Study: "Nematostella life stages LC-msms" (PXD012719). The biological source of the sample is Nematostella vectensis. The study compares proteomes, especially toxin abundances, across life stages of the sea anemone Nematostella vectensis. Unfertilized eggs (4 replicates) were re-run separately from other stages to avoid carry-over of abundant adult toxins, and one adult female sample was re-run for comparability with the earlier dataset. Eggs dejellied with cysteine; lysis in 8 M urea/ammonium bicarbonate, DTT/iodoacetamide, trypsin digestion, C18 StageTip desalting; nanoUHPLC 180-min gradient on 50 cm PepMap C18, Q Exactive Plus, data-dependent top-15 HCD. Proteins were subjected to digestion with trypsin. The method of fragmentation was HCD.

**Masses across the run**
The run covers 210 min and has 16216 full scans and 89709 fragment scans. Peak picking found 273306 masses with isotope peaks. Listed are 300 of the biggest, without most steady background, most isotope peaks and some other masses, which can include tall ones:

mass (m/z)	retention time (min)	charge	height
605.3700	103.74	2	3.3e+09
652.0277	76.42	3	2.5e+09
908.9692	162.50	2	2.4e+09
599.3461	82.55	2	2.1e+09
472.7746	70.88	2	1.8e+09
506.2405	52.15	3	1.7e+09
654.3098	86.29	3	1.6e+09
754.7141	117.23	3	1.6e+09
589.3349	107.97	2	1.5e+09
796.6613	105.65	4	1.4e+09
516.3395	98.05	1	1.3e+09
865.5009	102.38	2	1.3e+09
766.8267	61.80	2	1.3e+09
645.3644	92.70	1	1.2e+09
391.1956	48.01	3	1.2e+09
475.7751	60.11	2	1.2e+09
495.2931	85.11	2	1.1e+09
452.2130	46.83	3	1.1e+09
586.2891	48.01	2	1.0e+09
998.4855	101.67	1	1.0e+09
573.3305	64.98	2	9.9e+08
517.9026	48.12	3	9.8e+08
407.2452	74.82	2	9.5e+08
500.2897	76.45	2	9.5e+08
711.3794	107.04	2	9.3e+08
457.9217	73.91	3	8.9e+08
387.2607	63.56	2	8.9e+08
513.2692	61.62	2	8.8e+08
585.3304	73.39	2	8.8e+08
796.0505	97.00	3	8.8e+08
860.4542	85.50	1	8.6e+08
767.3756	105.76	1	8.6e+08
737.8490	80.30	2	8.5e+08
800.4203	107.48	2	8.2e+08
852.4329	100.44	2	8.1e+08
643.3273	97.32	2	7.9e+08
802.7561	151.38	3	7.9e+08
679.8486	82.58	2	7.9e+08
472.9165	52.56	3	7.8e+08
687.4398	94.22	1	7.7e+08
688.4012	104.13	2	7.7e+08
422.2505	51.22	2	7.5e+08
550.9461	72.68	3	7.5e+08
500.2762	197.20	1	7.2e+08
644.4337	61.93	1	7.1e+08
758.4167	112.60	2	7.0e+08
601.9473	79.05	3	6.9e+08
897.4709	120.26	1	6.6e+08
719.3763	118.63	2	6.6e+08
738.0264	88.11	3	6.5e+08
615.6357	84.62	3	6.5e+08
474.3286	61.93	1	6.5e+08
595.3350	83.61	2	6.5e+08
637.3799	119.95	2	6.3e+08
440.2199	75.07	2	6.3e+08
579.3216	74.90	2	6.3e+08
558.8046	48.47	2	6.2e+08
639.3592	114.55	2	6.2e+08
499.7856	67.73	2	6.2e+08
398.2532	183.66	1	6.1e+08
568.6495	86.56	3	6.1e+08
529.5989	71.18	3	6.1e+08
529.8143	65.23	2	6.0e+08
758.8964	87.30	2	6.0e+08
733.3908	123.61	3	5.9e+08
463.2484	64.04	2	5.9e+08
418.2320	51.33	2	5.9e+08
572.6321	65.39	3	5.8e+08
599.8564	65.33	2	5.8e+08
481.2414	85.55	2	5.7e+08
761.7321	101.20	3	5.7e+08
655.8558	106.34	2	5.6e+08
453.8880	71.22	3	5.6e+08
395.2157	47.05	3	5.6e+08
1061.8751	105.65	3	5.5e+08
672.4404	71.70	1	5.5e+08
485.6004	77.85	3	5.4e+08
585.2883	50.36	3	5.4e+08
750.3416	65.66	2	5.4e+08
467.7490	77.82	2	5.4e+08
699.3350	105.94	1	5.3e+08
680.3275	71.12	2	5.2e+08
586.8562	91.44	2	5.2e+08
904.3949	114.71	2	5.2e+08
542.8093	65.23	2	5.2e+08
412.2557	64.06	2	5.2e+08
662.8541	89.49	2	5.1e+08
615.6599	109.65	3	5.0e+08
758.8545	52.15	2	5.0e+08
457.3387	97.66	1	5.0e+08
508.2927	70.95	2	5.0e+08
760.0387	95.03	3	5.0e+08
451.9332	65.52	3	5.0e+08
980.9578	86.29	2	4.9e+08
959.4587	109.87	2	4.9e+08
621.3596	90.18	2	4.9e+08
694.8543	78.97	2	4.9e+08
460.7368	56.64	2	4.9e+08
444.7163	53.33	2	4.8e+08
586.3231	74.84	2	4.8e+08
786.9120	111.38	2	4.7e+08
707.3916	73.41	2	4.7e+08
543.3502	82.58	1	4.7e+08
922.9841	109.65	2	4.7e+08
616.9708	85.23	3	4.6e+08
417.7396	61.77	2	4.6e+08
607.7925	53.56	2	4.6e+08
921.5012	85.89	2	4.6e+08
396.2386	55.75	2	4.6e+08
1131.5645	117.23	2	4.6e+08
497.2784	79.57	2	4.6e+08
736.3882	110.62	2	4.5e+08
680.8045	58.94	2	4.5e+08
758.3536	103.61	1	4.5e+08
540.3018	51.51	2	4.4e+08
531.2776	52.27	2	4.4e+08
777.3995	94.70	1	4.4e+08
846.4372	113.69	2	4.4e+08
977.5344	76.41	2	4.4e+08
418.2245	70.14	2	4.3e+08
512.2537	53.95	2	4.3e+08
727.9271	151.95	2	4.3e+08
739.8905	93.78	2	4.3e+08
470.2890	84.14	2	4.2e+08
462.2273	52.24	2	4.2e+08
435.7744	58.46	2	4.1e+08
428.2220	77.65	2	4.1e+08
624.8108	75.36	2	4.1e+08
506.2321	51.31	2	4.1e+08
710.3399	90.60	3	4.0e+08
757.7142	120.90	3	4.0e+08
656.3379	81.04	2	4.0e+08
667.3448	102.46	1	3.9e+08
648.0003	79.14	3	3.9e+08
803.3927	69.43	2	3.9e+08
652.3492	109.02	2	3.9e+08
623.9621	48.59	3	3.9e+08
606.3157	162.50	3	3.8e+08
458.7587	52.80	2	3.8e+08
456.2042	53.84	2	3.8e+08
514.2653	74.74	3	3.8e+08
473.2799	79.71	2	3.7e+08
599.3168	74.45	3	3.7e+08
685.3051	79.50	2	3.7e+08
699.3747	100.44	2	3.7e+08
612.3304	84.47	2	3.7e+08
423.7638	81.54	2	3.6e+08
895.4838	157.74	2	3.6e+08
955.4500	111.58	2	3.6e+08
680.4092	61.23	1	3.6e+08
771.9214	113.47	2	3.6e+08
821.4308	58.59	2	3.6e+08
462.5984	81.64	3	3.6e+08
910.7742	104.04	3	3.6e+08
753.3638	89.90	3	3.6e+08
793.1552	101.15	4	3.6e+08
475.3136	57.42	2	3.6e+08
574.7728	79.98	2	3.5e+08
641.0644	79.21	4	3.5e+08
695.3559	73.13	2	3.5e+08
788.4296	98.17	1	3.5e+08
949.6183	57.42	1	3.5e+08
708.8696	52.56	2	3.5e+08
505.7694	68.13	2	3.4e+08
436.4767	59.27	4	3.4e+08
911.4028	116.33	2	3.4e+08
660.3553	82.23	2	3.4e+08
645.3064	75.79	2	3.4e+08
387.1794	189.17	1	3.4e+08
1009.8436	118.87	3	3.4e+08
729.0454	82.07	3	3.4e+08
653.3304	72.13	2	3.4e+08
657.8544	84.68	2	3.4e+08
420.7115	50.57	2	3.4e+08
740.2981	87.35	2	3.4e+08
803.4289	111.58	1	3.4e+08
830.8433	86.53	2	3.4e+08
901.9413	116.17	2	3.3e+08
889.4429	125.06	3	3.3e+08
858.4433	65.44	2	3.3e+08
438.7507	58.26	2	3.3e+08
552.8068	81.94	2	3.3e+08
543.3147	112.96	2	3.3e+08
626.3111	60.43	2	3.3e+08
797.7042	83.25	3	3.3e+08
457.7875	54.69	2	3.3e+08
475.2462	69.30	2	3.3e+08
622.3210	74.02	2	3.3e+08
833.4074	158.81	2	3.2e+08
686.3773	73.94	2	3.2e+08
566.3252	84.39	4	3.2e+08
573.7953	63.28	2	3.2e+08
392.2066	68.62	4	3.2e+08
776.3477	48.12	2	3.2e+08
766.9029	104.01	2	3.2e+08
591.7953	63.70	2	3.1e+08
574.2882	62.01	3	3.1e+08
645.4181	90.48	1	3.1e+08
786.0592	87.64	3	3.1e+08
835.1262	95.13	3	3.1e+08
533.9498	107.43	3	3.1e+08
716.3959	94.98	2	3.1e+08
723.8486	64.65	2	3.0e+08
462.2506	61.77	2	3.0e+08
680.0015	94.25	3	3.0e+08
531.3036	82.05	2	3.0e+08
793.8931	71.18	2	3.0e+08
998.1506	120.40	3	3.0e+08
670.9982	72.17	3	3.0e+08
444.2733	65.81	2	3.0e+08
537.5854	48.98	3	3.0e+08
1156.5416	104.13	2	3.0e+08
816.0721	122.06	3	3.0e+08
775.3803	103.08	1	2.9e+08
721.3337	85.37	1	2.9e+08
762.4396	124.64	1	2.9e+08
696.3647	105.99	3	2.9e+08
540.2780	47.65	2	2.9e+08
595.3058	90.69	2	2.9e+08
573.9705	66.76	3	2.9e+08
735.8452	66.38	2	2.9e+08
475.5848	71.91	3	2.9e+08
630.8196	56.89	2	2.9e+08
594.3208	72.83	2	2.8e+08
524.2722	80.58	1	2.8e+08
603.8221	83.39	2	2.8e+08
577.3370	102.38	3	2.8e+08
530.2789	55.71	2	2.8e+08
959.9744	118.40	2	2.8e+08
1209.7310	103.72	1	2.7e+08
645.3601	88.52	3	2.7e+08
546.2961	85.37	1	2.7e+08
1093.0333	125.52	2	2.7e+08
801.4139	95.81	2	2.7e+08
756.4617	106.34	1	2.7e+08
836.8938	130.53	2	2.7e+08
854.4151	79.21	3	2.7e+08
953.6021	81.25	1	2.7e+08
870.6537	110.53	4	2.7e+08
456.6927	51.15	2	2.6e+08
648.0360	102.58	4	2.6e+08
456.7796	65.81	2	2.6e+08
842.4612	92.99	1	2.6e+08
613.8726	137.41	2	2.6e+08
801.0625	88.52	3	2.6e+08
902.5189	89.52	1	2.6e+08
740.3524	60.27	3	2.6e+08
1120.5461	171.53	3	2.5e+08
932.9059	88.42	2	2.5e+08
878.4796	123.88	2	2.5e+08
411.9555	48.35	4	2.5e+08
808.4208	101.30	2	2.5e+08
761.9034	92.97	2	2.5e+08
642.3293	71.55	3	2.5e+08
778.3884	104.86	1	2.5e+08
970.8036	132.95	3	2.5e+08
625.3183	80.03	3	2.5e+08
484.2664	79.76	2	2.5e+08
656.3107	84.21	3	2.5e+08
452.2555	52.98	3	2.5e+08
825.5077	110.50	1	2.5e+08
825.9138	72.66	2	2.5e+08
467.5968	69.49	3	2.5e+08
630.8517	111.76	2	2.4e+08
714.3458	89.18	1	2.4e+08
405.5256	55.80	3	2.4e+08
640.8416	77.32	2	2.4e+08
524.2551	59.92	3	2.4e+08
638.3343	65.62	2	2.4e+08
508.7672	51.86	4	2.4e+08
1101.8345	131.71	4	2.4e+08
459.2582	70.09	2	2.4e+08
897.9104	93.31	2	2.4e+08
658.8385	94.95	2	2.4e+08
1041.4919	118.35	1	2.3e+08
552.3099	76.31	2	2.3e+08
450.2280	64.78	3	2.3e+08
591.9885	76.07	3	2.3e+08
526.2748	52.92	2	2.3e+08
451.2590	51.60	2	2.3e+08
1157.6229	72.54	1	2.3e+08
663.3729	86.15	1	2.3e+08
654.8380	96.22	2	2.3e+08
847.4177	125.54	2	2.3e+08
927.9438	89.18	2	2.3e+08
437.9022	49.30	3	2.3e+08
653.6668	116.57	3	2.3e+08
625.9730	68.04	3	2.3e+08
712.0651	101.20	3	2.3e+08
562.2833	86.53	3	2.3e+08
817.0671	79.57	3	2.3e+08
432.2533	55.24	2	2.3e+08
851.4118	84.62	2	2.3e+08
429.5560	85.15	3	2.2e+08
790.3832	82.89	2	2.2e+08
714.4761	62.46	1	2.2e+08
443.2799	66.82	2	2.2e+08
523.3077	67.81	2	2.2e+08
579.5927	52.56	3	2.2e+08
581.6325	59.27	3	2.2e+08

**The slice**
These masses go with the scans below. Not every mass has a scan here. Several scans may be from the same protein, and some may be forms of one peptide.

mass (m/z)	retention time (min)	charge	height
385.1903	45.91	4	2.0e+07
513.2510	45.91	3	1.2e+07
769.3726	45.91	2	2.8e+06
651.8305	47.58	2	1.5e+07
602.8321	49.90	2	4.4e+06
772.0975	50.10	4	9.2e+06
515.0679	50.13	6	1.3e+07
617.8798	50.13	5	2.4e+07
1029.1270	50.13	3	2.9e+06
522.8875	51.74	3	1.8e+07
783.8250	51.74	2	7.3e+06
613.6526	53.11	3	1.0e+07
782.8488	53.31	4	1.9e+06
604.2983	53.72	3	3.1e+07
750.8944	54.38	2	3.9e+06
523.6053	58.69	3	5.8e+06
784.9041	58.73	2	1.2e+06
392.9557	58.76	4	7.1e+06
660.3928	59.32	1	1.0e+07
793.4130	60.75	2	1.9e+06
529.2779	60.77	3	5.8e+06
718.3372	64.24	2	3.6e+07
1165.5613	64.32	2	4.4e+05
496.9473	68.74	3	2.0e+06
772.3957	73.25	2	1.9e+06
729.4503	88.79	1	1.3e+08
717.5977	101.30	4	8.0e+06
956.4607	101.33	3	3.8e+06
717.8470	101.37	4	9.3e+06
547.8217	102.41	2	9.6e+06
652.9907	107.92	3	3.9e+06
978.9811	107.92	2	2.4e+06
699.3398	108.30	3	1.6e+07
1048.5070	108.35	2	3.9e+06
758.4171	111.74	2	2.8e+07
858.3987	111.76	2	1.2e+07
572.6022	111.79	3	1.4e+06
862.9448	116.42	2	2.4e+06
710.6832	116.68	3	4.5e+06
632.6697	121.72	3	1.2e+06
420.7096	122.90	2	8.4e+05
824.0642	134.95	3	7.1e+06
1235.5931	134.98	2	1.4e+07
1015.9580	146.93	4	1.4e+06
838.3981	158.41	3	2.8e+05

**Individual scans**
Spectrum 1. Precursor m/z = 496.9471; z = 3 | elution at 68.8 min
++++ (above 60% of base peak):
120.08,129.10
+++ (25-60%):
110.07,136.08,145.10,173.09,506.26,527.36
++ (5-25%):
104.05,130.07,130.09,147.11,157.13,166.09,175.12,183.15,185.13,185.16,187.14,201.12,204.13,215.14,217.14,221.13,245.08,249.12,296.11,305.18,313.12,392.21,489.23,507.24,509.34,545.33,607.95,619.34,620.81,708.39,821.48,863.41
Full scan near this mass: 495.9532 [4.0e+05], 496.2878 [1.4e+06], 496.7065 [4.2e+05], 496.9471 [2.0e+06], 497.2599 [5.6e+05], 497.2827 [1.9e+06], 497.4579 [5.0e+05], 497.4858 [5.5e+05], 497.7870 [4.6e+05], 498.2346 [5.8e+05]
Plausible peptides:
1. KLVSVVDELNSTGK, 99%
Protein: ATP-grasp domain-containing protein (NEMVEDRAFT_v1g237361, A7SLX8)
Fragment annotation:
129.10	y1-H2O
130.09	y1-NH3
147.11	y1
204.13	y2
305.18	y3
392.21	y4
489.23	y5-NH3
506.26	y5
509.34	b5-H2O
527.36	b5
619.34	y6
863.41	y8

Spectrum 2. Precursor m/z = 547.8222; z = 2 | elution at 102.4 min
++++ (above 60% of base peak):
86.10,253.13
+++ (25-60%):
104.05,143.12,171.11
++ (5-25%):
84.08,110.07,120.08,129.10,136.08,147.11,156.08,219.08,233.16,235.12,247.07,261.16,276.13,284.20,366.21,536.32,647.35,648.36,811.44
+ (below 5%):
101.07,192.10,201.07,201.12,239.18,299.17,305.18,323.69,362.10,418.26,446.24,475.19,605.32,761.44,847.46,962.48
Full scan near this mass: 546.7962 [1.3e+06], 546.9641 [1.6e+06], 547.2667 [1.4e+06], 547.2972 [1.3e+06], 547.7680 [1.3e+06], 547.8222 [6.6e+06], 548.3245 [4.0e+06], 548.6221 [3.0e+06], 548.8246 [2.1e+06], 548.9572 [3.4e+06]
Plausible peptides:
1. AVIFQGIIPH, 99%
Protein: Prolyl 4-hydroxylase alpha subunit Fe(2+) 2OG dioxygenase domain-containing protein (NEMVEDRAFT_v1g240746, A7RUA0)
Fragment annotation:
86.10	immonium L/I
101.07	immonium Q
110.07	immonium H
120.08	immonium F
143.12	a2
156.08	y1
171.11	b2
233.16	internal-IF-CO
235.12	y2-H2O
253.13	y2
261.16	internal-IF
276.13	internal-FQ
284.20	b3
299.17	internal-QGI
366.21	y3
446.24	internal-IFQG
536.32	y5
647.35	y6-NH3
811.44	y7

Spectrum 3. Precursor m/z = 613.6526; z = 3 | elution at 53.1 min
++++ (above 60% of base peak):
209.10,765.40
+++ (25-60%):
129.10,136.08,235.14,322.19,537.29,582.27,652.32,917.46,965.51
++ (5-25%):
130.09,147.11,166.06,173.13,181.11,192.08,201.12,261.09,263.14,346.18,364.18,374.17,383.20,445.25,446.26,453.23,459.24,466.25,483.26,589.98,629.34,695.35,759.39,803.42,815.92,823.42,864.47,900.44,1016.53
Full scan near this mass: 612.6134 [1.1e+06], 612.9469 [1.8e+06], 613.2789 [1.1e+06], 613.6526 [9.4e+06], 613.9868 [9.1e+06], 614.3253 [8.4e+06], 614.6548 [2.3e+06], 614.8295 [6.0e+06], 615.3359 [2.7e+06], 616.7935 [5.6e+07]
Plausible peptides:
1. AHIMEIQVNGGKDVAEK, 99%
Protein: 60S ribosomal protein L3 (NEMVEDRAFT_v1g237519, A7SU78)
Fragment annotation:
129.10	y1-H2O
130.09	y1-NH3
147.11	y1
181.11	a2
209.10	b2
261.09	internal-ME
322.19	b3
374.17	internal-IME
446.26	y4
453.23	b4
459.24	y9++
582.27	b5
629.34	y12++
695.35	b6
759.39	y14++
803.42	y8
815.92	y15++
823.42	b7
900.44	y9-NH3
917.46	y9
1016.53	y10

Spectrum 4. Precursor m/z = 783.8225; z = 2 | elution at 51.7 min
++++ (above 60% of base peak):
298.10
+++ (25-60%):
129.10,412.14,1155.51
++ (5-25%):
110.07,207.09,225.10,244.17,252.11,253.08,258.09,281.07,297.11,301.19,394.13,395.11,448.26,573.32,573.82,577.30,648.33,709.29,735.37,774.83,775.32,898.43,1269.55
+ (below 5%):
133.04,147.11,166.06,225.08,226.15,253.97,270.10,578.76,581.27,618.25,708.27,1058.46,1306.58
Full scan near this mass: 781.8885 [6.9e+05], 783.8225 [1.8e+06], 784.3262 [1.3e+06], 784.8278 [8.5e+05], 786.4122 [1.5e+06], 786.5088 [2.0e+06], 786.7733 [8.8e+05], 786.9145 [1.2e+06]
Plausible peptides:
1. C(+57.02)HNPC(+57.02)YSAEFGPK, 99%
Protein: LIM zinc-binding domain-containing protein (NEMVEDRAFT_v1g247501, A7SUJ7)
Fragment annotation:
110.07	immonium H
129.10	y1-H2O
133.04	a1
147.11	y1
226.15	y2-H2O
244.17	y2
252.11	internal-HN
258.09	internal-PC(+57.02)
270.10	a2
298.10	b2
301.19	y3
394.13	b3-H2O
395.11	b3-NH3
412.14	b3
448.26	y4
577.30	y5
648.33	y6
708.27	internal-PC(+57.02)YSAE
735.37	y7
774.83	precursor-H2O++
775.32	precursor-NH3++
898.43	y8
1058.46	y9
1155.51	y10
1269.55	y11

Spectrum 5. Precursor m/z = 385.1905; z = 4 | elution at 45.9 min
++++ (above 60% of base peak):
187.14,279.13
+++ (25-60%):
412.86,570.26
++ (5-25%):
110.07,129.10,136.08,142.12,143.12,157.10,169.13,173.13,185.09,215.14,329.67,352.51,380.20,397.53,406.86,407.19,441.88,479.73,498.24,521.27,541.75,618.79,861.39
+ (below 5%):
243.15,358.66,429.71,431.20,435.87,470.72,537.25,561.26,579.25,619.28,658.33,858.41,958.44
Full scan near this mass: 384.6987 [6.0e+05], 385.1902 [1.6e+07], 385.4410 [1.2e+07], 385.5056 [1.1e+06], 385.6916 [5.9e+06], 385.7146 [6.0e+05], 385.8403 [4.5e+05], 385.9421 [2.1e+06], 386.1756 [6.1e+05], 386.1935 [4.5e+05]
Plausible peptides:
1. TLSPGSHAEHGGKPY, 99%
Protein: LIM zinc-binding domain-containing protein (NEMVEDRAFT_v1g247501, A7SUJ7)
Fragment annotation:
110.07	immonium H
136.08	immonium Y
157.10	internal-SP-CO
185.09	internal-SP
187.14	a2
215.14	b2
243.15	internal-GGK
279.13	y2
329.67	y6++
380.20	internal-HGGK
412.86	y12+++
429.71	y8++
441.88	y13+++
498.24	y9++
521.27	y5
541.75	y10++
561.26	y11-H2O++
570.26	y11++
579.25	internal-PGSHAE
618.79	y12++
658.33	y6
858.41	y8

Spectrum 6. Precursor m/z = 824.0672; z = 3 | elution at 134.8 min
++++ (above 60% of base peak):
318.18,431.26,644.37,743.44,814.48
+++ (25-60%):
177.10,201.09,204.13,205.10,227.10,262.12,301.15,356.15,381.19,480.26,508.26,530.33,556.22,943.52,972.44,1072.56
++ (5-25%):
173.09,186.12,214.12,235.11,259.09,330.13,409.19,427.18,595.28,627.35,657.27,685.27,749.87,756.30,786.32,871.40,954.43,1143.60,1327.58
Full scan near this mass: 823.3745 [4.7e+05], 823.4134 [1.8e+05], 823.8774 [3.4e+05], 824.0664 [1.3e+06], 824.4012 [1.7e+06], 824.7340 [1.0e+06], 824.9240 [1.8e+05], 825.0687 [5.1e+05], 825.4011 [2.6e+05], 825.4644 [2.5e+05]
Plausible peptides:
1. GFGFVSFETPEEAEEAVNVLNGK, 99%
Protein: Polyadenylate-binding protein (NEMVEDRAFT_v1g230864, A7SSV8)
Fragment annotation:
173.09	internal-EA-CO
177.10	a2
186.12	y2-H2O
201.09	internal-EA
204.13	y2
205.10	b2
214.12	internal-VN
227.10	internal-PE
235.11	internal-SF
259.09	internal-EE
262.12	b3
301.15	y3-NH3
318.18	y3
330.13	internal-EEA
356.15	internal-PEE
381.19	a4
409.19	b4
427.18	internal-PEEA
431.26	y4
480.26	a5
508.26	b5
530.33	y5
556.22	internal-PEEAE
595.28	b6
627.35	y6-NH3
644.37	y6
685.27	internal-PEEAEE
743.44	y7
749.87	y14++
814.48	y8
871.40	b8
943.52	y9
954.43	b9-H2O
972.44	b9
1072.56	y10
1143.60	y11
1327.58	b12

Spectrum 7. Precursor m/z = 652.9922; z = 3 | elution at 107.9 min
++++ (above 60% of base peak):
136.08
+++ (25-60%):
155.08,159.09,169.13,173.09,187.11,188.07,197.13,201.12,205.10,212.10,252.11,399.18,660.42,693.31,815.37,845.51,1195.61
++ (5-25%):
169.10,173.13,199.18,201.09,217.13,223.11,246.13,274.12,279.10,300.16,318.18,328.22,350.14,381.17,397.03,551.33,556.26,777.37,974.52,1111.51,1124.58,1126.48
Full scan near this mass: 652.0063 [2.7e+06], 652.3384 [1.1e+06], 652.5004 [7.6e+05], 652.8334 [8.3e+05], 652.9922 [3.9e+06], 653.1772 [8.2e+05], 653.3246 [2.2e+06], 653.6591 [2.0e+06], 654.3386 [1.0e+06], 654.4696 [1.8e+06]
Plausible peptides:
1. AEYDALVAGYEDPFRLK, 90%
Protein: Cytochrome c oxidase subunit 5B, mitochondrial (NEMVEDRAFT_v1g116927, A7SG22)
Fragment annotation:
136.08	immonium Y
173.09	a2
201.09	b2
300.16	internal-DAL
350.14	internal-YDA
660.42	y5
1124.58	y9
1195.61	y10

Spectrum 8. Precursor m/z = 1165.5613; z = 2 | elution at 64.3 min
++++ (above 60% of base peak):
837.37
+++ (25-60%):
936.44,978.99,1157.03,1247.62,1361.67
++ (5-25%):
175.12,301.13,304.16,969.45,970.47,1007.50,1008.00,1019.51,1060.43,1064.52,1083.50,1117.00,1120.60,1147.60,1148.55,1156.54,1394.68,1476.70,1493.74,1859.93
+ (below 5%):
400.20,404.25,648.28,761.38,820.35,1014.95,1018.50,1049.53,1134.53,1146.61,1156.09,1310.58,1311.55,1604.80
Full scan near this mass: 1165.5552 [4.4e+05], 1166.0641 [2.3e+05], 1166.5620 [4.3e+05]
Plausible peptides:
1. MANGPPGTKDNPTIVPSGYEER, 99%
Protein: Cytochrome c oxidase subunit 5B, mitochondrial (NEMVEDRAFT_v1g116927, A7SG22)
Fragment annotation:
175.12	y1
304.16	y2
820.35	y7-NH3
837.37	y7
936.44	y8
969.45	b10
970.47	y18-NH3++
978.99	y18++
1007.50	y19++
1008.00	y19++ isotope
1049.53	y9
1064.52	y20++
1083.50	b11
1156.54	precursor-H2O++
1157.03	precursor-NH3++
1247.62	y11
1361.67	y12
1394.68	b14
1476.70	y13
1493.74	b15
1604.80	y14
1859.93	y17

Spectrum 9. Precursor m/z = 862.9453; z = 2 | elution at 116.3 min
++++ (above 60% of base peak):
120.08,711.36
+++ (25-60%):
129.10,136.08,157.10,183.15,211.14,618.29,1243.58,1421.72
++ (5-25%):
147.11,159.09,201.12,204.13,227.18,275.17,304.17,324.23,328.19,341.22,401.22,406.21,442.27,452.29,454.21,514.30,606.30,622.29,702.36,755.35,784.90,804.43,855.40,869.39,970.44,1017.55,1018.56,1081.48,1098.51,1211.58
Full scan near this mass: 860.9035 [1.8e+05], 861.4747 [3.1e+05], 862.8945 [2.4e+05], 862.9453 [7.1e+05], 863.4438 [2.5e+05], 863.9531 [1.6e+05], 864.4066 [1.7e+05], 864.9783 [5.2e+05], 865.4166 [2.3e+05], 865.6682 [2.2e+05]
Plausible peptides:
1. (+43.01)-LFPLIQTNHPDMAGK, 85%
Protein: Polyadenylate-binding protein (NEMVEDRAFT_v1g230864, A7SSV8)
Fragment annotation:
120.08	immonium F
129.10	a1
147.11	y1
157.10	b1
183.15	internal-PL-CO
204.13	y2
211.14	internal-PL
227.18	internal-LI
275.17	y3
304.17	b2
324.23	internal-PLI
401.22	b3
406.21	y4
452.29	internal-PLIQ
514.30	b4
606.30	y11++
618.29	y6
702.36	y13-H2O++
711.36	y13++
755.35	y7
784.90	y14++
869.39	y8
970.44	y9
1081.48	y10-NH3
1098.51	y10
1211.58	y11
1421.72	y13

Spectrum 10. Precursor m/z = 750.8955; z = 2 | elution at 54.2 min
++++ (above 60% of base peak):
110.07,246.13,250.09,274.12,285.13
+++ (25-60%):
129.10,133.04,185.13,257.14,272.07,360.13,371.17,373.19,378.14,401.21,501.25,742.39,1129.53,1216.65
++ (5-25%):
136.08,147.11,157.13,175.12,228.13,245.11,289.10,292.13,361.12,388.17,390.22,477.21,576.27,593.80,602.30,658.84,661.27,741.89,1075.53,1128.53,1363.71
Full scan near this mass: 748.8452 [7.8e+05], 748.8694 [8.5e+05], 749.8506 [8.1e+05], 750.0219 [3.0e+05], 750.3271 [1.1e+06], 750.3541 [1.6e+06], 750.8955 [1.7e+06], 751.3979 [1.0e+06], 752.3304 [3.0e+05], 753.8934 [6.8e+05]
Plausible peptides:
1. HFSGVQEQLQTVK, 90%
Protein: Prolyl 4-hydroxylase alpha subunit Fe(2+) 2OG dioxygenase domain-containing protein (NEMVEDRAFT_v1g240746, A7RUA0)
Fragment annotation:
110.07	immonium H
129.10	y1-H2O
147.11	y1
257.14	a2
285.13	b2
292.13	internal-FSG
741.89	precursor-H2O++
742.39	precursor-NH3++
1216.65	y11
1363.71	y12

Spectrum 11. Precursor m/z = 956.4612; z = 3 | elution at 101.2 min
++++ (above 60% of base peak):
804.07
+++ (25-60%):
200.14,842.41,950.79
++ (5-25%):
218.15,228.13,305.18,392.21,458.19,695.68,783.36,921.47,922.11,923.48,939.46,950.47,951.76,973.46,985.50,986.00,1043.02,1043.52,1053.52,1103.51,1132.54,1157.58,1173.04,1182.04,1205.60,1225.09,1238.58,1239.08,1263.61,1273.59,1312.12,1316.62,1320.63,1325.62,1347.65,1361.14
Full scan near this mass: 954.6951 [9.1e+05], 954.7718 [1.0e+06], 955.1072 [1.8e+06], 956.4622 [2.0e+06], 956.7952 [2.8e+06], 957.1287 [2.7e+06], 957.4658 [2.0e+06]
Plausible peptides:
1. NLDDPIDDERLREEFSPYGTISSAK, 90%
Protein: Polyadenylate-binding protein (NEMVEDRAFT_v1g230864, A7SSV8)
Fragment annotation:
200.14	a2
218.15	y2
228.13	b2
305.18	y3
392.21	y4
458.19	b4
783.36	b7
842.41	y22+++
923.48	y9
950.47	precursor-H2O+++
950.79	precursor-NH3+++
985.50	y17++
986.00	y17++ isotope
1043.02	y18++
1043.52	y18++ isotope
1157.58	y11
1173.04	b20-H2O++
1182.04	b20++
1205.60	y21++
1238.58	b21++
1239.08	b21++ isotope
1273.59	b22-NH3++
1312.12	y23-NH3++
1316.62	b23-H2O++
1320.63	y23++
1325.62	b23++
1361.14	b24++

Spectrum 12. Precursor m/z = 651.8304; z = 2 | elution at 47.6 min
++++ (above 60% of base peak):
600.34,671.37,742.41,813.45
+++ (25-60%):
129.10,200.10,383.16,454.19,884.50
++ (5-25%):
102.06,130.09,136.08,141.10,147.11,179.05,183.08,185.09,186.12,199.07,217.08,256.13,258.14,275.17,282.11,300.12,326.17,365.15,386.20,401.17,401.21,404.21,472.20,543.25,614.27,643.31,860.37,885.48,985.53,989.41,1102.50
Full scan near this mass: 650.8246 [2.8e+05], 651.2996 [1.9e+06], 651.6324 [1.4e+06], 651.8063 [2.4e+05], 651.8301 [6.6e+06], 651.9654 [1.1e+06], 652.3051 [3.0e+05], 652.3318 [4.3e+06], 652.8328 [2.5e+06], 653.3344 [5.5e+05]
Plausible peptides:
1. ESTTAAAAPVEQK, 99%
Protein: Polyadenylate-binding protein (NEMVEDRAFT_v1g230864, A7SSV8)
Fragment annotation:
102.06	a1
129.10	y1-H2O
130.09	y1-NH3
147.11	y1
199.07	b2-H2O
217.08	b2
258.14	y2-NH3
275.17	y2
300.12	b3-H2O
326.17	internal-PVE
386.20	y3-H2O
401.17	b4-H2O
404.21	y3
472.20	b5-H2O
543.25	b6-H2O
600.34	y5
614.27	b7-H2O
643.31	precursor-NH3++
671.37	y6
742.41	y7
813.45	y8
884.50	y9
985.53	y10

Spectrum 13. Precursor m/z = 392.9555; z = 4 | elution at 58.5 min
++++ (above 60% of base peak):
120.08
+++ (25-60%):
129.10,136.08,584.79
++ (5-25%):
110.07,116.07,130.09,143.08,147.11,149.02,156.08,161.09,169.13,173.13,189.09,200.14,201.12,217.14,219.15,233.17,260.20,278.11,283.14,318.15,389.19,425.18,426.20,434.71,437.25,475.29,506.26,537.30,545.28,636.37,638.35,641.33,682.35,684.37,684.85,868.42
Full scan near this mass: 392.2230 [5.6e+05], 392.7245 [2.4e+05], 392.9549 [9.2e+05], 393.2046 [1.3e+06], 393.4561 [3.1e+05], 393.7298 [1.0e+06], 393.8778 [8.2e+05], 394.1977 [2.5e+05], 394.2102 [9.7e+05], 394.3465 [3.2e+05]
Plausible peptides:
1. VTSLGKDWHRPC(+57.02)L, 99%
Protein: LIM zinc-binding domain-containing protein (NEMVEDRAFT_v1g247501, A7SUJ7)
Fragment annotation:
110.07	immonium H
173.13	a2
201.12	b2
389.19	y3
426.20	y6-NH3++
434.71	y6++
545.28	y4
584.79	y9++
641.33	y10++
682.35	y5
684.85	y11++
868.42	y6

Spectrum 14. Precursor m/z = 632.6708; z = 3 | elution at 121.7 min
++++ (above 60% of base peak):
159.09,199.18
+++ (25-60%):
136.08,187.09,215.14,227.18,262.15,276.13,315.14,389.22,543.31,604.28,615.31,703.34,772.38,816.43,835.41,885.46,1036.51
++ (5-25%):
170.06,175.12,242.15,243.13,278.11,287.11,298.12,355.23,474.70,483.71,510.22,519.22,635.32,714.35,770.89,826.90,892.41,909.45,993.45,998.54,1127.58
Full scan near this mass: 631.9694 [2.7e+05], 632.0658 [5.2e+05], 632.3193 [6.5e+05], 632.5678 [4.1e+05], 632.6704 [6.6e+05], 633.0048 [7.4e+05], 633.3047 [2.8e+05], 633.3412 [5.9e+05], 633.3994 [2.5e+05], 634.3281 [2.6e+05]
Plausible peptides:
1. LLEIDNAELLHMLESR, 99%
Protein: Polyadenylate-binding protein (NEMVEDRAFT_v1g230864, A7SSV8)
Fragment annotation:
175.12	y1
199.18	a2
227.18	b2
262.15	y2
635.32	y5
714.35	y12++
770.89	y13++
772.38	y6
826.90	y14-NH3++
835.41	y14++
885.46	y7
998.54	y8
1127.58	y9

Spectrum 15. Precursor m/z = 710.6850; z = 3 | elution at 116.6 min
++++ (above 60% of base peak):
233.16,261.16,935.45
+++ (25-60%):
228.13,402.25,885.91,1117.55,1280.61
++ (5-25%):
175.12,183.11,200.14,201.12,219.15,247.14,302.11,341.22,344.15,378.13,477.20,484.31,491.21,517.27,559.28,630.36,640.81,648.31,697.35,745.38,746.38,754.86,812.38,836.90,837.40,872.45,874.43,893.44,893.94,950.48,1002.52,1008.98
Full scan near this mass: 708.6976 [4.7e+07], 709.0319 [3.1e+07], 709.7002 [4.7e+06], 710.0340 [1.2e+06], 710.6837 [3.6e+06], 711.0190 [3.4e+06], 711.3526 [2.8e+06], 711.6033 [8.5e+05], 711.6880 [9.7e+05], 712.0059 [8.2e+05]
Plausible peptides:
1. IFVFDDLYDKEDLDNLR, 99%
Protein: Prolyl 4-hydroxylase alpha subunit Fe(2+) 2OG dioxygenase domain-containing protein (NEMVEDRAFT_v1g240746, A7RUA0)
Fragment annotation:
175.12	y1
200.14	internal-NL-CO
219.15	internal-FV-CO
228.13	internal-NL
233.16	a2
247.14	internal-FV
261.16	b2
344.15	internal-DDL
378.13	internal-FDD
402.25	y3
477.20	internal-VFDD
491.21	internal-FDDL
517.27	y4
559.28	y9++
630.36	y5
640.81	y10++
697.35	y11++
745.38	y6
754.86	y12++
812.38	y13++
874.43	y7
885.91	y14++
935.45	y15++
1002.52	y8
1008.98	y16++
1117.55	y9
1280.61	y10

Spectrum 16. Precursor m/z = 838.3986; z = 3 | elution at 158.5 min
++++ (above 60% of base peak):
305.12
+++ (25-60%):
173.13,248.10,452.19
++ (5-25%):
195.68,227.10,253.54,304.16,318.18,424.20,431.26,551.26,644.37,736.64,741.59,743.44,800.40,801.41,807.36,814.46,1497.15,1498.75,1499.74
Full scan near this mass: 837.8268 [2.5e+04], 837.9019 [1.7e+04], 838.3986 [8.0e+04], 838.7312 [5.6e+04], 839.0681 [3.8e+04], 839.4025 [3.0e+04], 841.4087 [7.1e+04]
Against scan 6, this peptide measures about 42.99 Da heavier. Shared peaks include scan 6's y3, y4, y6 and y7. Shifted by that mass: that scan's b4 to 452.19, b5 to 551.26.
Plausible peptides:
1. (+43.01)-GFGFVSFETPEEAEEAVNVLNGK, 90%
Protein: Polyadenylate-binding protein (NEMVEDRAFT_v1g230864, A7SSV8)
Fragment annotation:
227.10	internal-PE
248.10	b2
304.16	internal-GFV
305.12	b3
318.18	y3
424.20	a4
431.26	y4
452.19	b4
551.26	b5
644.37	y6
743.44	y7
800.40	y15++

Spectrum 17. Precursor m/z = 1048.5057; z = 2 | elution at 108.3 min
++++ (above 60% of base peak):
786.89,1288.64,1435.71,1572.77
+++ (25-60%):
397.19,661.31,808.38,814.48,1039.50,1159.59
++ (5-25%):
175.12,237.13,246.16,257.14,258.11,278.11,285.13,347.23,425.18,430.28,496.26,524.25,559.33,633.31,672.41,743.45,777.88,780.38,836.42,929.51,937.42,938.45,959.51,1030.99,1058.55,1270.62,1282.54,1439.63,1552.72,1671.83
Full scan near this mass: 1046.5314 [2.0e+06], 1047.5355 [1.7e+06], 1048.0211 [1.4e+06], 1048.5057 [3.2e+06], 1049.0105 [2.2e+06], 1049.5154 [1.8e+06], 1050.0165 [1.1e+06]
Plausible peptides:
1. GYGFVHFETEDAALEAIAR, 99%
Protein: Polyadenylate-binding protein (NEMVEDRAFT_v1g230864, A7SSV8)
Fragment annotation:
175.12	y1
237.13	internal-VH
246.16	y2
257.14	internal-HF-CO
258.11	internal-DAA
278.11	b3
285.13	internal-HF
397.19	a4
425.18	b4
430.28	y4
496.26	a5
524.25	b5
559.33	y5
633.31	a6
661.31	b6
672.41	y6
743.45	y7
777.88	y14-H2O++
780.38	a7
786.89	y14++
808.38	b7
814.48	y8
836.42	y15++
929.51	y9
937.42	b8
1039.50	precursor-H2O++
1058.55	y10
1159.59	y11
1270.62	y12-H2O
1282.54	b11
1288.64	y12
1435.71	y13
1572.77	y14
1671.83	y15

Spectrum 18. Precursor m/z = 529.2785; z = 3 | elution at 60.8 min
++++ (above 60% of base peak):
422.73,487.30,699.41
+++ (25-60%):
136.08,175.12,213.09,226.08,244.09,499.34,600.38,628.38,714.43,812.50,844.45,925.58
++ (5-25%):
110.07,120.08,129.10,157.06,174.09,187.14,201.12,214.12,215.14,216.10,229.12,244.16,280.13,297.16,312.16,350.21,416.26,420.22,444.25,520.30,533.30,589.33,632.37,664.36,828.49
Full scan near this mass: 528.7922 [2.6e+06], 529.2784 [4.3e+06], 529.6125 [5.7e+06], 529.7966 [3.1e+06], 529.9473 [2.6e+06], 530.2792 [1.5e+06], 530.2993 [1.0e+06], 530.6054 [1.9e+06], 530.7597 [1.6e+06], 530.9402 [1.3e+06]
Plausible peptides:
1. NSDNTEIIAEVRPK, 90%
Protein: Prolyl 4-hydroxylase alpha subunit Fe(2+) 2OG dioxygenase domain-containing protein (NEMVEDRAFT_v1g240746, A7RUA0)
Fragment annotation:
129.10	y1-H2O
174.09	a2
244.16	y2
350.21	y6++
499.34	y4
628.38	y5
699.41	y6
812.50	y7
925.58	y8
Likely interfering peptide: LTPDVISTGR/2 at m/z 529.80, with y1 175.12, b2 215.14, y4 420.22, y5 533.30, y6 632.37, y8 844.45

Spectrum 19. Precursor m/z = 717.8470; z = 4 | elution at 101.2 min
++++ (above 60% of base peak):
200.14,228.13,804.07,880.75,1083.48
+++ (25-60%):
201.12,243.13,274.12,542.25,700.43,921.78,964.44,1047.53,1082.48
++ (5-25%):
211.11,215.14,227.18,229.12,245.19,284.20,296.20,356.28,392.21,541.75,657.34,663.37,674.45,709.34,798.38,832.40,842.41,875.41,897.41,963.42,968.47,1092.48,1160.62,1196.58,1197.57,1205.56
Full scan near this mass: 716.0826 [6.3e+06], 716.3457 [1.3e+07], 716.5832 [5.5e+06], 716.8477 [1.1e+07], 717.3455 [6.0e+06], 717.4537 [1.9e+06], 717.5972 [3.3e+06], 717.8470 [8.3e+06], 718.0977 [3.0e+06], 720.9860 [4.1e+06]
Plausible peptides:
1. NLDDPIDDERLREEFSPYGTISSAK isolated at M+1, 20%
2. NLDDPIDDER(+0.98)LREEFSPYGTISSAK, 10%
3. NLDDPIDDERLR(+0.98)EEFSPYGTISSAK, 10%
Protein: Polyadenylate-binding protein (NEMVEDRAFT_v1g230864, A7SSV8), if the peptide is right
Fragment annotation (best match):
200.14	a2
201.12	y2-NH3
211.11	b2-NH3
215.14	internal-TI
228.13	b2
229.12	internal-LD
392.21	y4
657.34	y17+++
663.37	y7
804.07	y21+++
842.41	y22+++
880.75	y23+++
964.44	b16-NH3++
1196.58	y21-H2O++

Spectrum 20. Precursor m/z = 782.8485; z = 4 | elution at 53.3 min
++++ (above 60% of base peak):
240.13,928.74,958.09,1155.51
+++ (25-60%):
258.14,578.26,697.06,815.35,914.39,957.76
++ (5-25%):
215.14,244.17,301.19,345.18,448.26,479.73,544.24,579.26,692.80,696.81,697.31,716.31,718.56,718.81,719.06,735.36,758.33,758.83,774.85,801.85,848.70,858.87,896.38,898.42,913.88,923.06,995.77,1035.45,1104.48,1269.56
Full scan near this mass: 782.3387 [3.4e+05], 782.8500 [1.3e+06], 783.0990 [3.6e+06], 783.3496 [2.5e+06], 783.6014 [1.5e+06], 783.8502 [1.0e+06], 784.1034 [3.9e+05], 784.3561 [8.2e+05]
Plausible peptides:
1. (+43.01)-TLSPGSHAEHGGKPYC(+57.02)HNPC(+57.02)YSAEFGPK, 35%
Protein: LIM zinc-binding domain-containing protein (NEMVEDRAFT_v1g247501, A7SUJ7), if the peptide is right
Fragment annotation:
240.13	b2-H2O
244.17	y2
258.14	b2
301.19	y3
345.18	b3
448.26	y4
578.26	y10++
696.81	y25++++
697.06	y25++++ isotope
697.31	y25++++ 2nd isotope
718.56	y26++++
718.81	y26++++ isotope
719.06	y26++++ 2nd isotope
735.36	y7
896.38	y24+++
898.42	y8
913.88	y15++
914.39	y15++ isotope
928.74	y25+++
957.76	y26+++
958.09	y26+++ isotope
1155.51	y10
1269.56	y11

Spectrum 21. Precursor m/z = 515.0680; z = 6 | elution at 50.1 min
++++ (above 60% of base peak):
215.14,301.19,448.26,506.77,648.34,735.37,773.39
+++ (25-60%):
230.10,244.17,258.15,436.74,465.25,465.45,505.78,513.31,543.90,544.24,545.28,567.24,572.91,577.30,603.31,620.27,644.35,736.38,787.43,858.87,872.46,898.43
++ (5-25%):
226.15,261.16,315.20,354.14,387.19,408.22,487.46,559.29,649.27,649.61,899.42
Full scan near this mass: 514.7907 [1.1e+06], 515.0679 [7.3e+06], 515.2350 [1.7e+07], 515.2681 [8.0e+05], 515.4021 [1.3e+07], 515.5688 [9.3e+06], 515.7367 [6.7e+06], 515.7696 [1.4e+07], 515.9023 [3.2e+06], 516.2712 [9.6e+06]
Compared with scan 4, this peptide measures about 1518.73 Da heavier. The peaks in common include scan 4's y2, y3, y4, y5, y6, y7 and y8.
Plausible peptides:
1. TLSPGSHAEHGGKPYC(+57.02)HNPC(+57.02)YSAEFGPK, 90%
Protein: LIM zinc-binding domain-containing protein (NEMVEDRAFT_v1g247501, A7SUJ7)
Fragment annotation:
215.14	b2
226.15	y2-H2O
244.17	y2
301.19	y3
448.26	y4
559.29	y5-H2O
577.30	y5
648.34	y6
735.37	y7
898.43	y8

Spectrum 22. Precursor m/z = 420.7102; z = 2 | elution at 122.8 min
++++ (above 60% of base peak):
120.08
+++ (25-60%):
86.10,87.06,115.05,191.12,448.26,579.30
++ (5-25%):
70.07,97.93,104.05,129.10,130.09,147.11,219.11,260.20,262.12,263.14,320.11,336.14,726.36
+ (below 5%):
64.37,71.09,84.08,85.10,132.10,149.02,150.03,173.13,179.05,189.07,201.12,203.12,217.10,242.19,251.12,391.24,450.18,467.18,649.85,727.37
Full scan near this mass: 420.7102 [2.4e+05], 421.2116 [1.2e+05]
Plausible peptides:
1. (+43.01)-AFMGMLK, 90%
Protein: 60S ribosomal protein L3 (NEMVEDRAFT_v1g237519, A7SU78)
Fragment annotation:
84.08	immonium K-NH3
86.10	immonium L/I
87.06	a1
104.05	immonium M
115.05	b1
120.08	immonium F
129.10	y1-H2O
130.09	y1-NH3
147.11	y1
189.07	internal-MG
242.19	y2-H2O
260.20	y2
262.12	b2
320.11	internal-MGM
336.14	internal-FMG
391.24	y3
448.26	y4
450.18	b4
467.18	internal-FMGM
579.30	y5
726.36	y6

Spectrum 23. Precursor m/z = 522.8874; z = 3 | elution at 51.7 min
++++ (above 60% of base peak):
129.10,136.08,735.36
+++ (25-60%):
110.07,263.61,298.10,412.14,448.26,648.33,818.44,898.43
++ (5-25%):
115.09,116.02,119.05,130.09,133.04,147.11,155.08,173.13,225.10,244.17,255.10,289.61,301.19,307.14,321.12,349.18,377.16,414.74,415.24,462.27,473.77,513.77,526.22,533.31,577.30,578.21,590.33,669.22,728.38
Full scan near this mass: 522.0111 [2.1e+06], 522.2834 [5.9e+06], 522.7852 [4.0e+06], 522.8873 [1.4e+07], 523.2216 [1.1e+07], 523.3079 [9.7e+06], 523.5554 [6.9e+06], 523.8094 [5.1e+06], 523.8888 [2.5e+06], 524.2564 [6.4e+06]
The same neutral mass as scan 4, at another charge and at about the same time. Recurring here: that scan's y1, y2, y3, y4, y5, y6, y7 and y8.
Plausible peptides:
1. C(+57.02)HNPC(+57.02)YSAEFGPK, 99%
Protein: LIM zinc-binding domain-containing protein (NEMVEDRAFT_v1g247501, A7SUJ7)
Fragment annotation:
110.07	immonium H
129.10	y1-H2O
130.09	y1-NH3
133.04	a1
136.08	immonium Y
147.11	y1
155.08	internal-GP
244.17	y2
255.10	b4++
298.10	b2
301.19	y3
412.14	b3
448.26	y4
577.30	y5
648.33	y6
669.22	b5
735.36	y7
898.43	y8

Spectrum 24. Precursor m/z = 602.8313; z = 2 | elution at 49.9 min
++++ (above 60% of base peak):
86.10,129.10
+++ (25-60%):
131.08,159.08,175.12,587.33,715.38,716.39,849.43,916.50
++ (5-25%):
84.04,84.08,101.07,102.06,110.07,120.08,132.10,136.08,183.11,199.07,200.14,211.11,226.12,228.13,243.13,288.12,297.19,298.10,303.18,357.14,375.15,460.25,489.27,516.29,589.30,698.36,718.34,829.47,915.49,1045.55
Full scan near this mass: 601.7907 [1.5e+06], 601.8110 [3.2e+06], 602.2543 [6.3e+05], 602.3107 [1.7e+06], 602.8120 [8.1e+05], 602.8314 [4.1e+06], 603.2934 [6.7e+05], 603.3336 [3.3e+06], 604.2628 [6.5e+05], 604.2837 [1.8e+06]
Plausible peptides:
1. QVKVWFQNR, 50%
Protein: NK6 homeobox transcription factor (nkx6, A0A1T4JH97), if the peptide is right
Fragment annotation:
84.04	immonium Q-NH3
84.08	immonium K-NH3
101.07	a1
120.08	immonium F
175.12	y1
200.14	a2
211.11	b2-NH3
228.13	b2
489.27	y7++
849.43	y6
916.50	b7

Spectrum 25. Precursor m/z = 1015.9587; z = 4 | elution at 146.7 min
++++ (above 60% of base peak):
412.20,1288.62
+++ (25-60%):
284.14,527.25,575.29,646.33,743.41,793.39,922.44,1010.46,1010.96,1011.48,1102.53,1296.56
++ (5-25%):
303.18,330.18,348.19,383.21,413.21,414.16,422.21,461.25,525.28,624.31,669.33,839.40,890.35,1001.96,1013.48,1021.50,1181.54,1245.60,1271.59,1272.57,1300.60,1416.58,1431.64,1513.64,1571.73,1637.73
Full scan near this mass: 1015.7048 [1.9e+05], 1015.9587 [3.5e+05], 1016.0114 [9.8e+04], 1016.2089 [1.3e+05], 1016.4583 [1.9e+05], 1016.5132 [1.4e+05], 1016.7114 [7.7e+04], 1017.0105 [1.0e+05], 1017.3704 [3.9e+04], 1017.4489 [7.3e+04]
Plausible peptides:
1. FSLFEPYEGGQEEPSDNIPWVNNLDC(+57.02)VEFANSAAGR isolated at M+2, 50%
2. FSLFEPYEGGQEEPSDNIPWVNN(+0.98)LDC(+57.02)VEFANSAAGR isolated at M+1, 15%
3. FSLFEPYEGGQEEPSDN(+0.98)IPWVNNLDC(+57.02)VEFANSAAGR isolated at M+1, 10%
4. FSLFEPYEGGQEEPSDNIPWVN(+0.98)NLDC(+57.02)VEFANSAAGR isolated at M+1, 10%
Protein: Prolyl 4-hydroxylase alpha subunit Fe(2+) 2OG dioxygenase domain-containing protein (NEMVEDRAFT_v1g240746, A7RUA0)
Fragment annotation (best match):
284.14	internal-PW
303.18	y3
330.18	b3-H2O
348.19	b3
383.21	internal-PWV
414.16	internal-PSDN
461.25	y5
527.25	internal-PSDNI
575.29	y6
624.31	b5
646.33	y7
793.39	y8
922.44	y9
1001.96	y18-NH3++
1010.46	y18++
1010.96	precursor-H2O++++
1013.48	b8
1021.50	y10
1181.54	y11
1296.56	y12
1513.64	b13
1637.73	y15

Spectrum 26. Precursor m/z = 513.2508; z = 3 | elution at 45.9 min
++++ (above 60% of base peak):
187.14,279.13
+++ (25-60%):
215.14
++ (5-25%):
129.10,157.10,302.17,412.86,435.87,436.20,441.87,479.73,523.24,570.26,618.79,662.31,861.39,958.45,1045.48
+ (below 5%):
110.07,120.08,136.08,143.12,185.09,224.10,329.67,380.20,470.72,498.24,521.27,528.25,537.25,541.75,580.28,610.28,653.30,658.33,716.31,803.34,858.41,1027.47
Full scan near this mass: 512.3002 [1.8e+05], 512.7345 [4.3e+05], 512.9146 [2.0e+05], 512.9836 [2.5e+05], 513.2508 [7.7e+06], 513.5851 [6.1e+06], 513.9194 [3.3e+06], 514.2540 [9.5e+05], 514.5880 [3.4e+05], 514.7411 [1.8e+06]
Same neutral mass as scan 5, at another charge and at about the same time. The peaks in common include scan 5's y6++, y8, y9++, y10++, y11++, y12++, y12+++ and y13+++.
Plausible peptides:
1. TLSPGSHAEHGGKPY, 99%
Protein: LIM zinc-binding domain-containing protein (NEMVEDRAFT_v1g247501, A7SUJ7)
Fragment annotation:
110.07	immonium H
136.08	immonium Y
157.10	internal-SP-CO
185.09	internal-SP
187.14	a2
215.14	b2
279.13	y2
302.17	b3
329.67	y6++
380.20	internal-HGGK
412.86	y12+++
441.87	y13+++
498.24	y9++
521.27	y5
541.75	y10++
570.26	y11++
618.79	y12++
653.30	y13-H2O++
658.33	y6
662.31	y13++
858.41	y8

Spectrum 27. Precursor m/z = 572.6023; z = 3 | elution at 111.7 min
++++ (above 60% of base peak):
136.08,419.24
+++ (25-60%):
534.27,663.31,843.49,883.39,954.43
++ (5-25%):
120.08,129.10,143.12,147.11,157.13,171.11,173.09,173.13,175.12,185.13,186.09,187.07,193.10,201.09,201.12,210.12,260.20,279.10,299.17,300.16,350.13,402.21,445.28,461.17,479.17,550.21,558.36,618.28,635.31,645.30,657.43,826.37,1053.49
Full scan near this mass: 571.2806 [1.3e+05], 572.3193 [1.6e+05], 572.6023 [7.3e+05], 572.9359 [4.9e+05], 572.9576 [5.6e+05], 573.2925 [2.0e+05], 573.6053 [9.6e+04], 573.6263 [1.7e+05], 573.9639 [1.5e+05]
Compared with scan 7, this peptide measures about 241.17 Da lighter. Recurring here: scan 7's b2. Moved by the same mass: that scan's y5 to 419.24 (y3 here), y9 to 883.39 (y7 here), y10 to 954.43 (y8 here).
Plausible peptides:
1. AEYDALVAGYEDPFR, 99%
Protein: Cytochrome c oxidase subunit 5B, mitochondrial (NEMVEDRAFT_v1g116927, A7SG22)
Fragment annotation:
120.08	immonium F
136.08	immonium Y
143.12	internal-VA-CO
157.13	internal-AL-CO
171.11	internal-VA
173.09	a2
175.12	y1
185.13	internal-AL
187.07	internal-DA
201.09	b2
210.12	y3++
279.10	internal-YD
300.16	internal-DAL
350.13	internal-YDA
402.21	y3-NH3
419.24	y3
461.17	b4-H2O
479.17	b4
534.27	y4
550.21	b5
635.31	a6
663.31	b6
826.37	y6
883.39	y7
954.43	y8
1053.49	b10

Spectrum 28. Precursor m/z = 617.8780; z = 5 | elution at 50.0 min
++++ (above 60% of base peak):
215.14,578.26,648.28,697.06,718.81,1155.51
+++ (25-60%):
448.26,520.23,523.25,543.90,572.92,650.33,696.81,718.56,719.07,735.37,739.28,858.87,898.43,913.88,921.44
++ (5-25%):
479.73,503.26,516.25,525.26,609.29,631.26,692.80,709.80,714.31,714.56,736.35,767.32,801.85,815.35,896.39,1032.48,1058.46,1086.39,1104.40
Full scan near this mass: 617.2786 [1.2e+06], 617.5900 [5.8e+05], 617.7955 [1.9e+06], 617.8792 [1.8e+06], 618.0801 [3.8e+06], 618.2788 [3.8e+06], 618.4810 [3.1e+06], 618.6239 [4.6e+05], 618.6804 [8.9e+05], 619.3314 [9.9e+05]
The same neutral mass as scan 21, in a different charge state and at about the same time. The peaks in common include that scan's b2, y4, y7 and y8.
Plausible peptides:
1. TLSPGSHAEHGGKPYC(+57.02)HNPC(+57.02)YSAEFGPK, 90%
Protein: LIM zinc-binding domain-containing protein (NEMVEDRAFT_v1g247501, A7SUJ7)
Fragment annotation:
215.14	b2
448.26	y4
578.26	y10++
735.37	y7
896.39	y24+++
898.43	y8
913.88	y15++
1058.46	y9
1155.51	y10

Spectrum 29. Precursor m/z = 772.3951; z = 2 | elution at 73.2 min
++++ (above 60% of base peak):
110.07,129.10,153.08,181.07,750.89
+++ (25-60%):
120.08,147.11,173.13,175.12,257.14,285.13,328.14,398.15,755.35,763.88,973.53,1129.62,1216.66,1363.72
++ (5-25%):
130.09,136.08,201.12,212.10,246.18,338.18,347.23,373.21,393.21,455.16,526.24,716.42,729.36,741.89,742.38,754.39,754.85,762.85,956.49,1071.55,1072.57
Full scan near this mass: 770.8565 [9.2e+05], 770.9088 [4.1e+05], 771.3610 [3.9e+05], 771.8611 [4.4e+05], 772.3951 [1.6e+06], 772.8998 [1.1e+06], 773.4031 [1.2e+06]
Relative to scan 10, the neutral mass is about 43.00 Da heavier. Recurring here: scan 10's y1, y11 and y12. Moved by the same mass: scan 10's b2 to 328.14.
Plausible peptides:
1. (+43.01)-HFSGVQEQLQTVK, 90%
Protein: Prolyl 4-hydroxylase alpha subunit Fe(2+) 2OG dioxygenase domain-containing protein (NEMVEDRAFT_v1g240746, A7RUA0)
Fragment annotation:
110.07	immonium H
120.08	immonium F
129.10	y1-H2O
130.09	y1-NH3
147.11	y1
153.08	a1
173.13	internal-TV-CO
181.07	b1
201.12	internal-TV
246.18	y2
328.14	b2
347.23	y3
716.42	y6
763.88	precursor-NH3++
956.49	y8-NH3
973.53	y8
1129.62	y10
1216.66	y11
1363.72	y12

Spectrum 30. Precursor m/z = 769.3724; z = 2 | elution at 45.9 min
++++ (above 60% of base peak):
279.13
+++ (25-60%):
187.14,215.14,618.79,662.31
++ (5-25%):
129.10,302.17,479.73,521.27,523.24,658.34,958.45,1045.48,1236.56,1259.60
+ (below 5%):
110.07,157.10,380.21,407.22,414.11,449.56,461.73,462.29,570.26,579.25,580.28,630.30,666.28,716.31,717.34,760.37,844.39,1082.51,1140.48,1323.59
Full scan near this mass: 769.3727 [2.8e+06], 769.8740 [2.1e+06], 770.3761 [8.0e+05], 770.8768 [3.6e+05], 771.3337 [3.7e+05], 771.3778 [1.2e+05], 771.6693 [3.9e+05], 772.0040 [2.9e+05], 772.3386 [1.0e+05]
The same neutral mass as scan 26, in a different charge state and at about the same time. Shared peaks include scan 26's b2, b3, y2, y5, y6, y11++, y12++ and y13++.
Plausible peptides:
1. TLSPGSHAEHGGKPY, 99%
Protein: LIM zinc-binding domain-containing protein (NEMVEDRAFT_v1g247501, A7SUJ7)
Fragment annotation:
110.07	immonium H
187.14	a2
215.14	b2
279.13	y2
302.17	b3
380.21	internal-HGGK
407.22	y3
521.27	y5
570.26	y11++
579.25	internal-PGSHAE
618.79	y12++
630.30	b13++
658.34	y6
662.31	y13++
760.37	precursor-H2O++
1082.51	y10
1236.56	y12
1259.60	b13
1323.59	y13

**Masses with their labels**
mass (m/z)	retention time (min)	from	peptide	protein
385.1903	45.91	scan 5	TLSPGSHAEHGGKPY	LIM zinc-binding domain-containing protein (A7SUJ7)
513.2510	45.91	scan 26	TLSPGSHAEHGGKPY	LIM zinc-binding domain-containing protein (A7SUJ7)
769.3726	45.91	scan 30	TLSPGSHAEHGGKPY	LIM zinc-binding domain-containing protein (A7SUJ7)
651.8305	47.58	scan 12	ESTTAAAAPVEQK	Polyadenylate-binding protein (A7SSV8)
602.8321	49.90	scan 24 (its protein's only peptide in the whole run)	QVKVWFQNR (uncertain)	nkx6, if the peptide is right (rests on one peptide)
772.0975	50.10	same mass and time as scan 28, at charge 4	TLSPGSHAEHGGKPYC(+57.02)HNPC(+57.02)YSAEFGPK	LIM zinc-binding domain-containing protein (A7SUJ7)
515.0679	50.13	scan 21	TLSPGSHAEHGGKPYC(+57.02)HNPC(+57.02)YSAEFGPK	LIM zinc-binding domain-containing protein (A7SUJ7)
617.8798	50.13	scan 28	TLSPGSHAEHGGKPYC(+57.02)HNPC(+57.02)YSAEFGPK	LIM zinc-binding domain-containing protein (A7SUJ7)
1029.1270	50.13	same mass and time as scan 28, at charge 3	TLSPGSHAEHGGKPYC(+57.02)HNPC(+57.02)YSAEFGPK	LIM zinc-binding domain-containing protein (A7SUJ7)
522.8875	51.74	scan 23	C(+57.02)HNPC(+57.02)YSAEFGPK	LIM zinc-binding domain-containing protein (A7SUJ7)
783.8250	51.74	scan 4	C(+57.02)HNPC(+57.02)YSAEFGPK	LIM zinc-binding domain-containing protein (A7SUJ7)
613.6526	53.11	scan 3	AHIMEIQVNGGKDVAEK	60S ribosomal protein L3 (A7SU78)
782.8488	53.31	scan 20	(+43.01)-TLSPGSHAEHGGKPYC(+57.02)HNPC(+57.02)YSAEFGPK (only a guess)	LIM zinc-binding domain-containing protein (A7SUJ7), if the peptide is right
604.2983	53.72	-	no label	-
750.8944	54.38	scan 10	HFSGVQEQLQTVK	Prolyl 4-hydroxylase alpha subunit Fe(2+) 2OG dioxygenase domain-containing protein (A7RUA0)
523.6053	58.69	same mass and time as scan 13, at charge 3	VTSLGKDWHRPC(+57.02)L	LIM zinc-binding domain-containing protein (A7SUJ7)
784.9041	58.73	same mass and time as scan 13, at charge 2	VTSLGKDWHRPC(+57.02)L	LIM zinc-binding domain-containing protein (A7SUJ7)
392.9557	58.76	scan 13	VTSLGKDWHRPC(+57.02)L	LIM zinc-binding domain-containing protein (A7SUJ7)
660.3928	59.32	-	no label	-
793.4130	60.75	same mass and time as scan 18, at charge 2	NSDNTEIIAEVRPK	Prolyl 4-hydroxylase alpha subunit Fe(2+) 2OG dioxygenase domain-containing protein (A7RUA0)
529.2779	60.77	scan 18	NSDNTEIIAEVRPK	Prolyl 4-hydroxylase alpha subunit Fe(2+) 2OG dioxygenase domain-containing protein (A7RUA0)
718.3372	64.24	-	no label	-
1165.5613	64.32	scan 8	MANGPPGTKDNPTIVPSGYEER	Cytochrome c oxidase subunit 5B, mitochondrial (A7SG22)
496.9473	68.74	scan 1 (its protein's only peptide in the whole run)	KLVSVVDELNSTGK	ATP-grasp domain-containing protein (A7SLX8) (rests on one peptide)
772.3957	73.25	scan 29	(+43.01)-HFSGVQEQLQTVK	Prolyl 4-hydroxylase alpha subunit Fe(2+) 2OG dioxygenase domain-containing protein (A7RUA0)
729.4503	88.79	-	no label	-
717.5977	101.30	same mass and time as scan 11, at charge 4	NLDDPIDDERLREEFSPYGTISSAK	Polyadenylate-binding protein (A7SSV8)
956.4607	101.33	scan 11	NLDDPIDDERLREEFSPYGTISSAK	Polyadenylate-binding protein (A7SSV8)
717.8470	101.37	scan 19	NLDDPIDDERLREEFSPYGTISSAK isolated at M+1 (only a guess)	Polyadenylate-binding protein (A7SSV8), if the peptide is right
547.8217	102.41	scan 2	AVIFQGIIPH	Prolyl 4-hydroxylase alpha subunit Fe(2+) 2OG dioxygenase domain-containing protein (A7RUA0)
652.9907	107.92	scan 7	AEYDALVAGYEDPFRLK	Cytochrome c oxidase subunit 5B, mitochondrial (A7SG22)
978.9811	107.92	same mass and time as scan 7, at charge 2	AEYDALVAGYEDPFRLK	Cytochrome c oxidase subunit 5B, mitochondrial (A7SG22)
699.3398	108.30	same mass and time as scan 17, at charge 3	GYGFVHFETEDAALEAIAR	Polyadenylate-binding protein (A7SSV8)
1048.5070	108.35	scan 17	GYGFVHFETEDAALEAIAR	Polyadenylate-binding protein (A7SSV8)
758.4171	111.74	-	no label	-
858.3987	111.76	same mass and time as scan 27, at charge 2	AEYDALVAGYEDPFR	Cytochrome c oxidase subunit 5B, mitochondrial (A7SG22)
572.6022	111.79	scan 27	AEYDALVAGYEDPFR	Cytochrome c oxidase subunit 5B, mitochondrial (A7SG22)
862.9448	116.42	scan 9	(+43.01)-LFPLIQTNHPDMAGK	Polyadenylate-binding protein (A7SSV8)
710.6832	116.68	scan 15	IFVFDDLYDKEDLDNLR	Prolyl 4-hydroxylase alpha subunit Fe(2+) 2OG dioxygenase domain-containing protein (A7RUA0)
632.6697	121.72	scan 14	LLEIDNAELLHMLESR	Polyadenylate-binding protein (A7SSV8)
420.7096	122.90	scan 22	(+43.01)-AFMGMLK	60S ribosomal protein L3 (A7SU78)
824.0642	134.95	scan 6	GFGFVSFETPEEAEEAVNVLNGK	Polyadenylate-binding protein (A7SSV8)
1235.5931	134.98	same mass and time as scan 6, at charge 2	GFGFVSFETPEEAEEAVNVLNGK	Polyadenylate-binding protein (A7SSV8)
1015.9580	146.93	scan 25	FSLFEPYEGGQEEPSDNIPWVNNLDC(+57.02)VEFANSAAGR isolated at M+2 (uncertain)	Prolyl 4-hydroxylase alpha subunit Fe(2+) 2OG dioxygenase domain-containing protein (A7RUA0)
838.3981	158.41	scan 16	(+43.01)-GFGFVSFETPEEAEEAVNVLNGK	Polyadenylate-binding protein (A7SSV8)

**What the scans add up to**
- Scans 2, 10, 15, 18, 25 and 29: 5 peptides of Prolyl 4-hydroxylase alpha subunit Fe(2+) 2OG dioxygenase domain-containing protein (NEMVEDRAFT_v1g240746, A7RUA0). These scans cover residues 98-133, 303-319, 427-440, 444-453 and 491-503 of its 627 residues.
- Scans 3 and 22: 2 peptides of 60S ribosomal protein L3 (NEMVEDRAFT_v1g237519, A7SU78). These scans cover residues 178-194 and 388-394 of its 406 residues.
- Scans 4, 5, 13, 21, 23, 26, 28 and 30: 4 peptides of LIM zinc-binding domain-containing protein (NEMVEDRAFT_v1g247501, A7SUJ7). These scans cover residues 17-29 and 37-64 of its 76 residues. Scan 20 may belong here too.
- Scans 6, 9, 11, 12, 14, 16 and 17: 6 peptides of Polyadenylate-binding protein (NEMVEDRAFT_v1g230864, A7SSV8). These scans cover residues 142-160, 235-257, 303-327, 517-531, 536-551 and 572-584 of its 584 residues. Scan 19 may belong here too.
- Scans 7, 8 and 27: 3 peptides of Cytochrome c oxidase subunit 5B, mitochondrial (NEMVEDRAFT_v1g116927, A7SG22). These scans cover residues 9-47 of its 91 residues.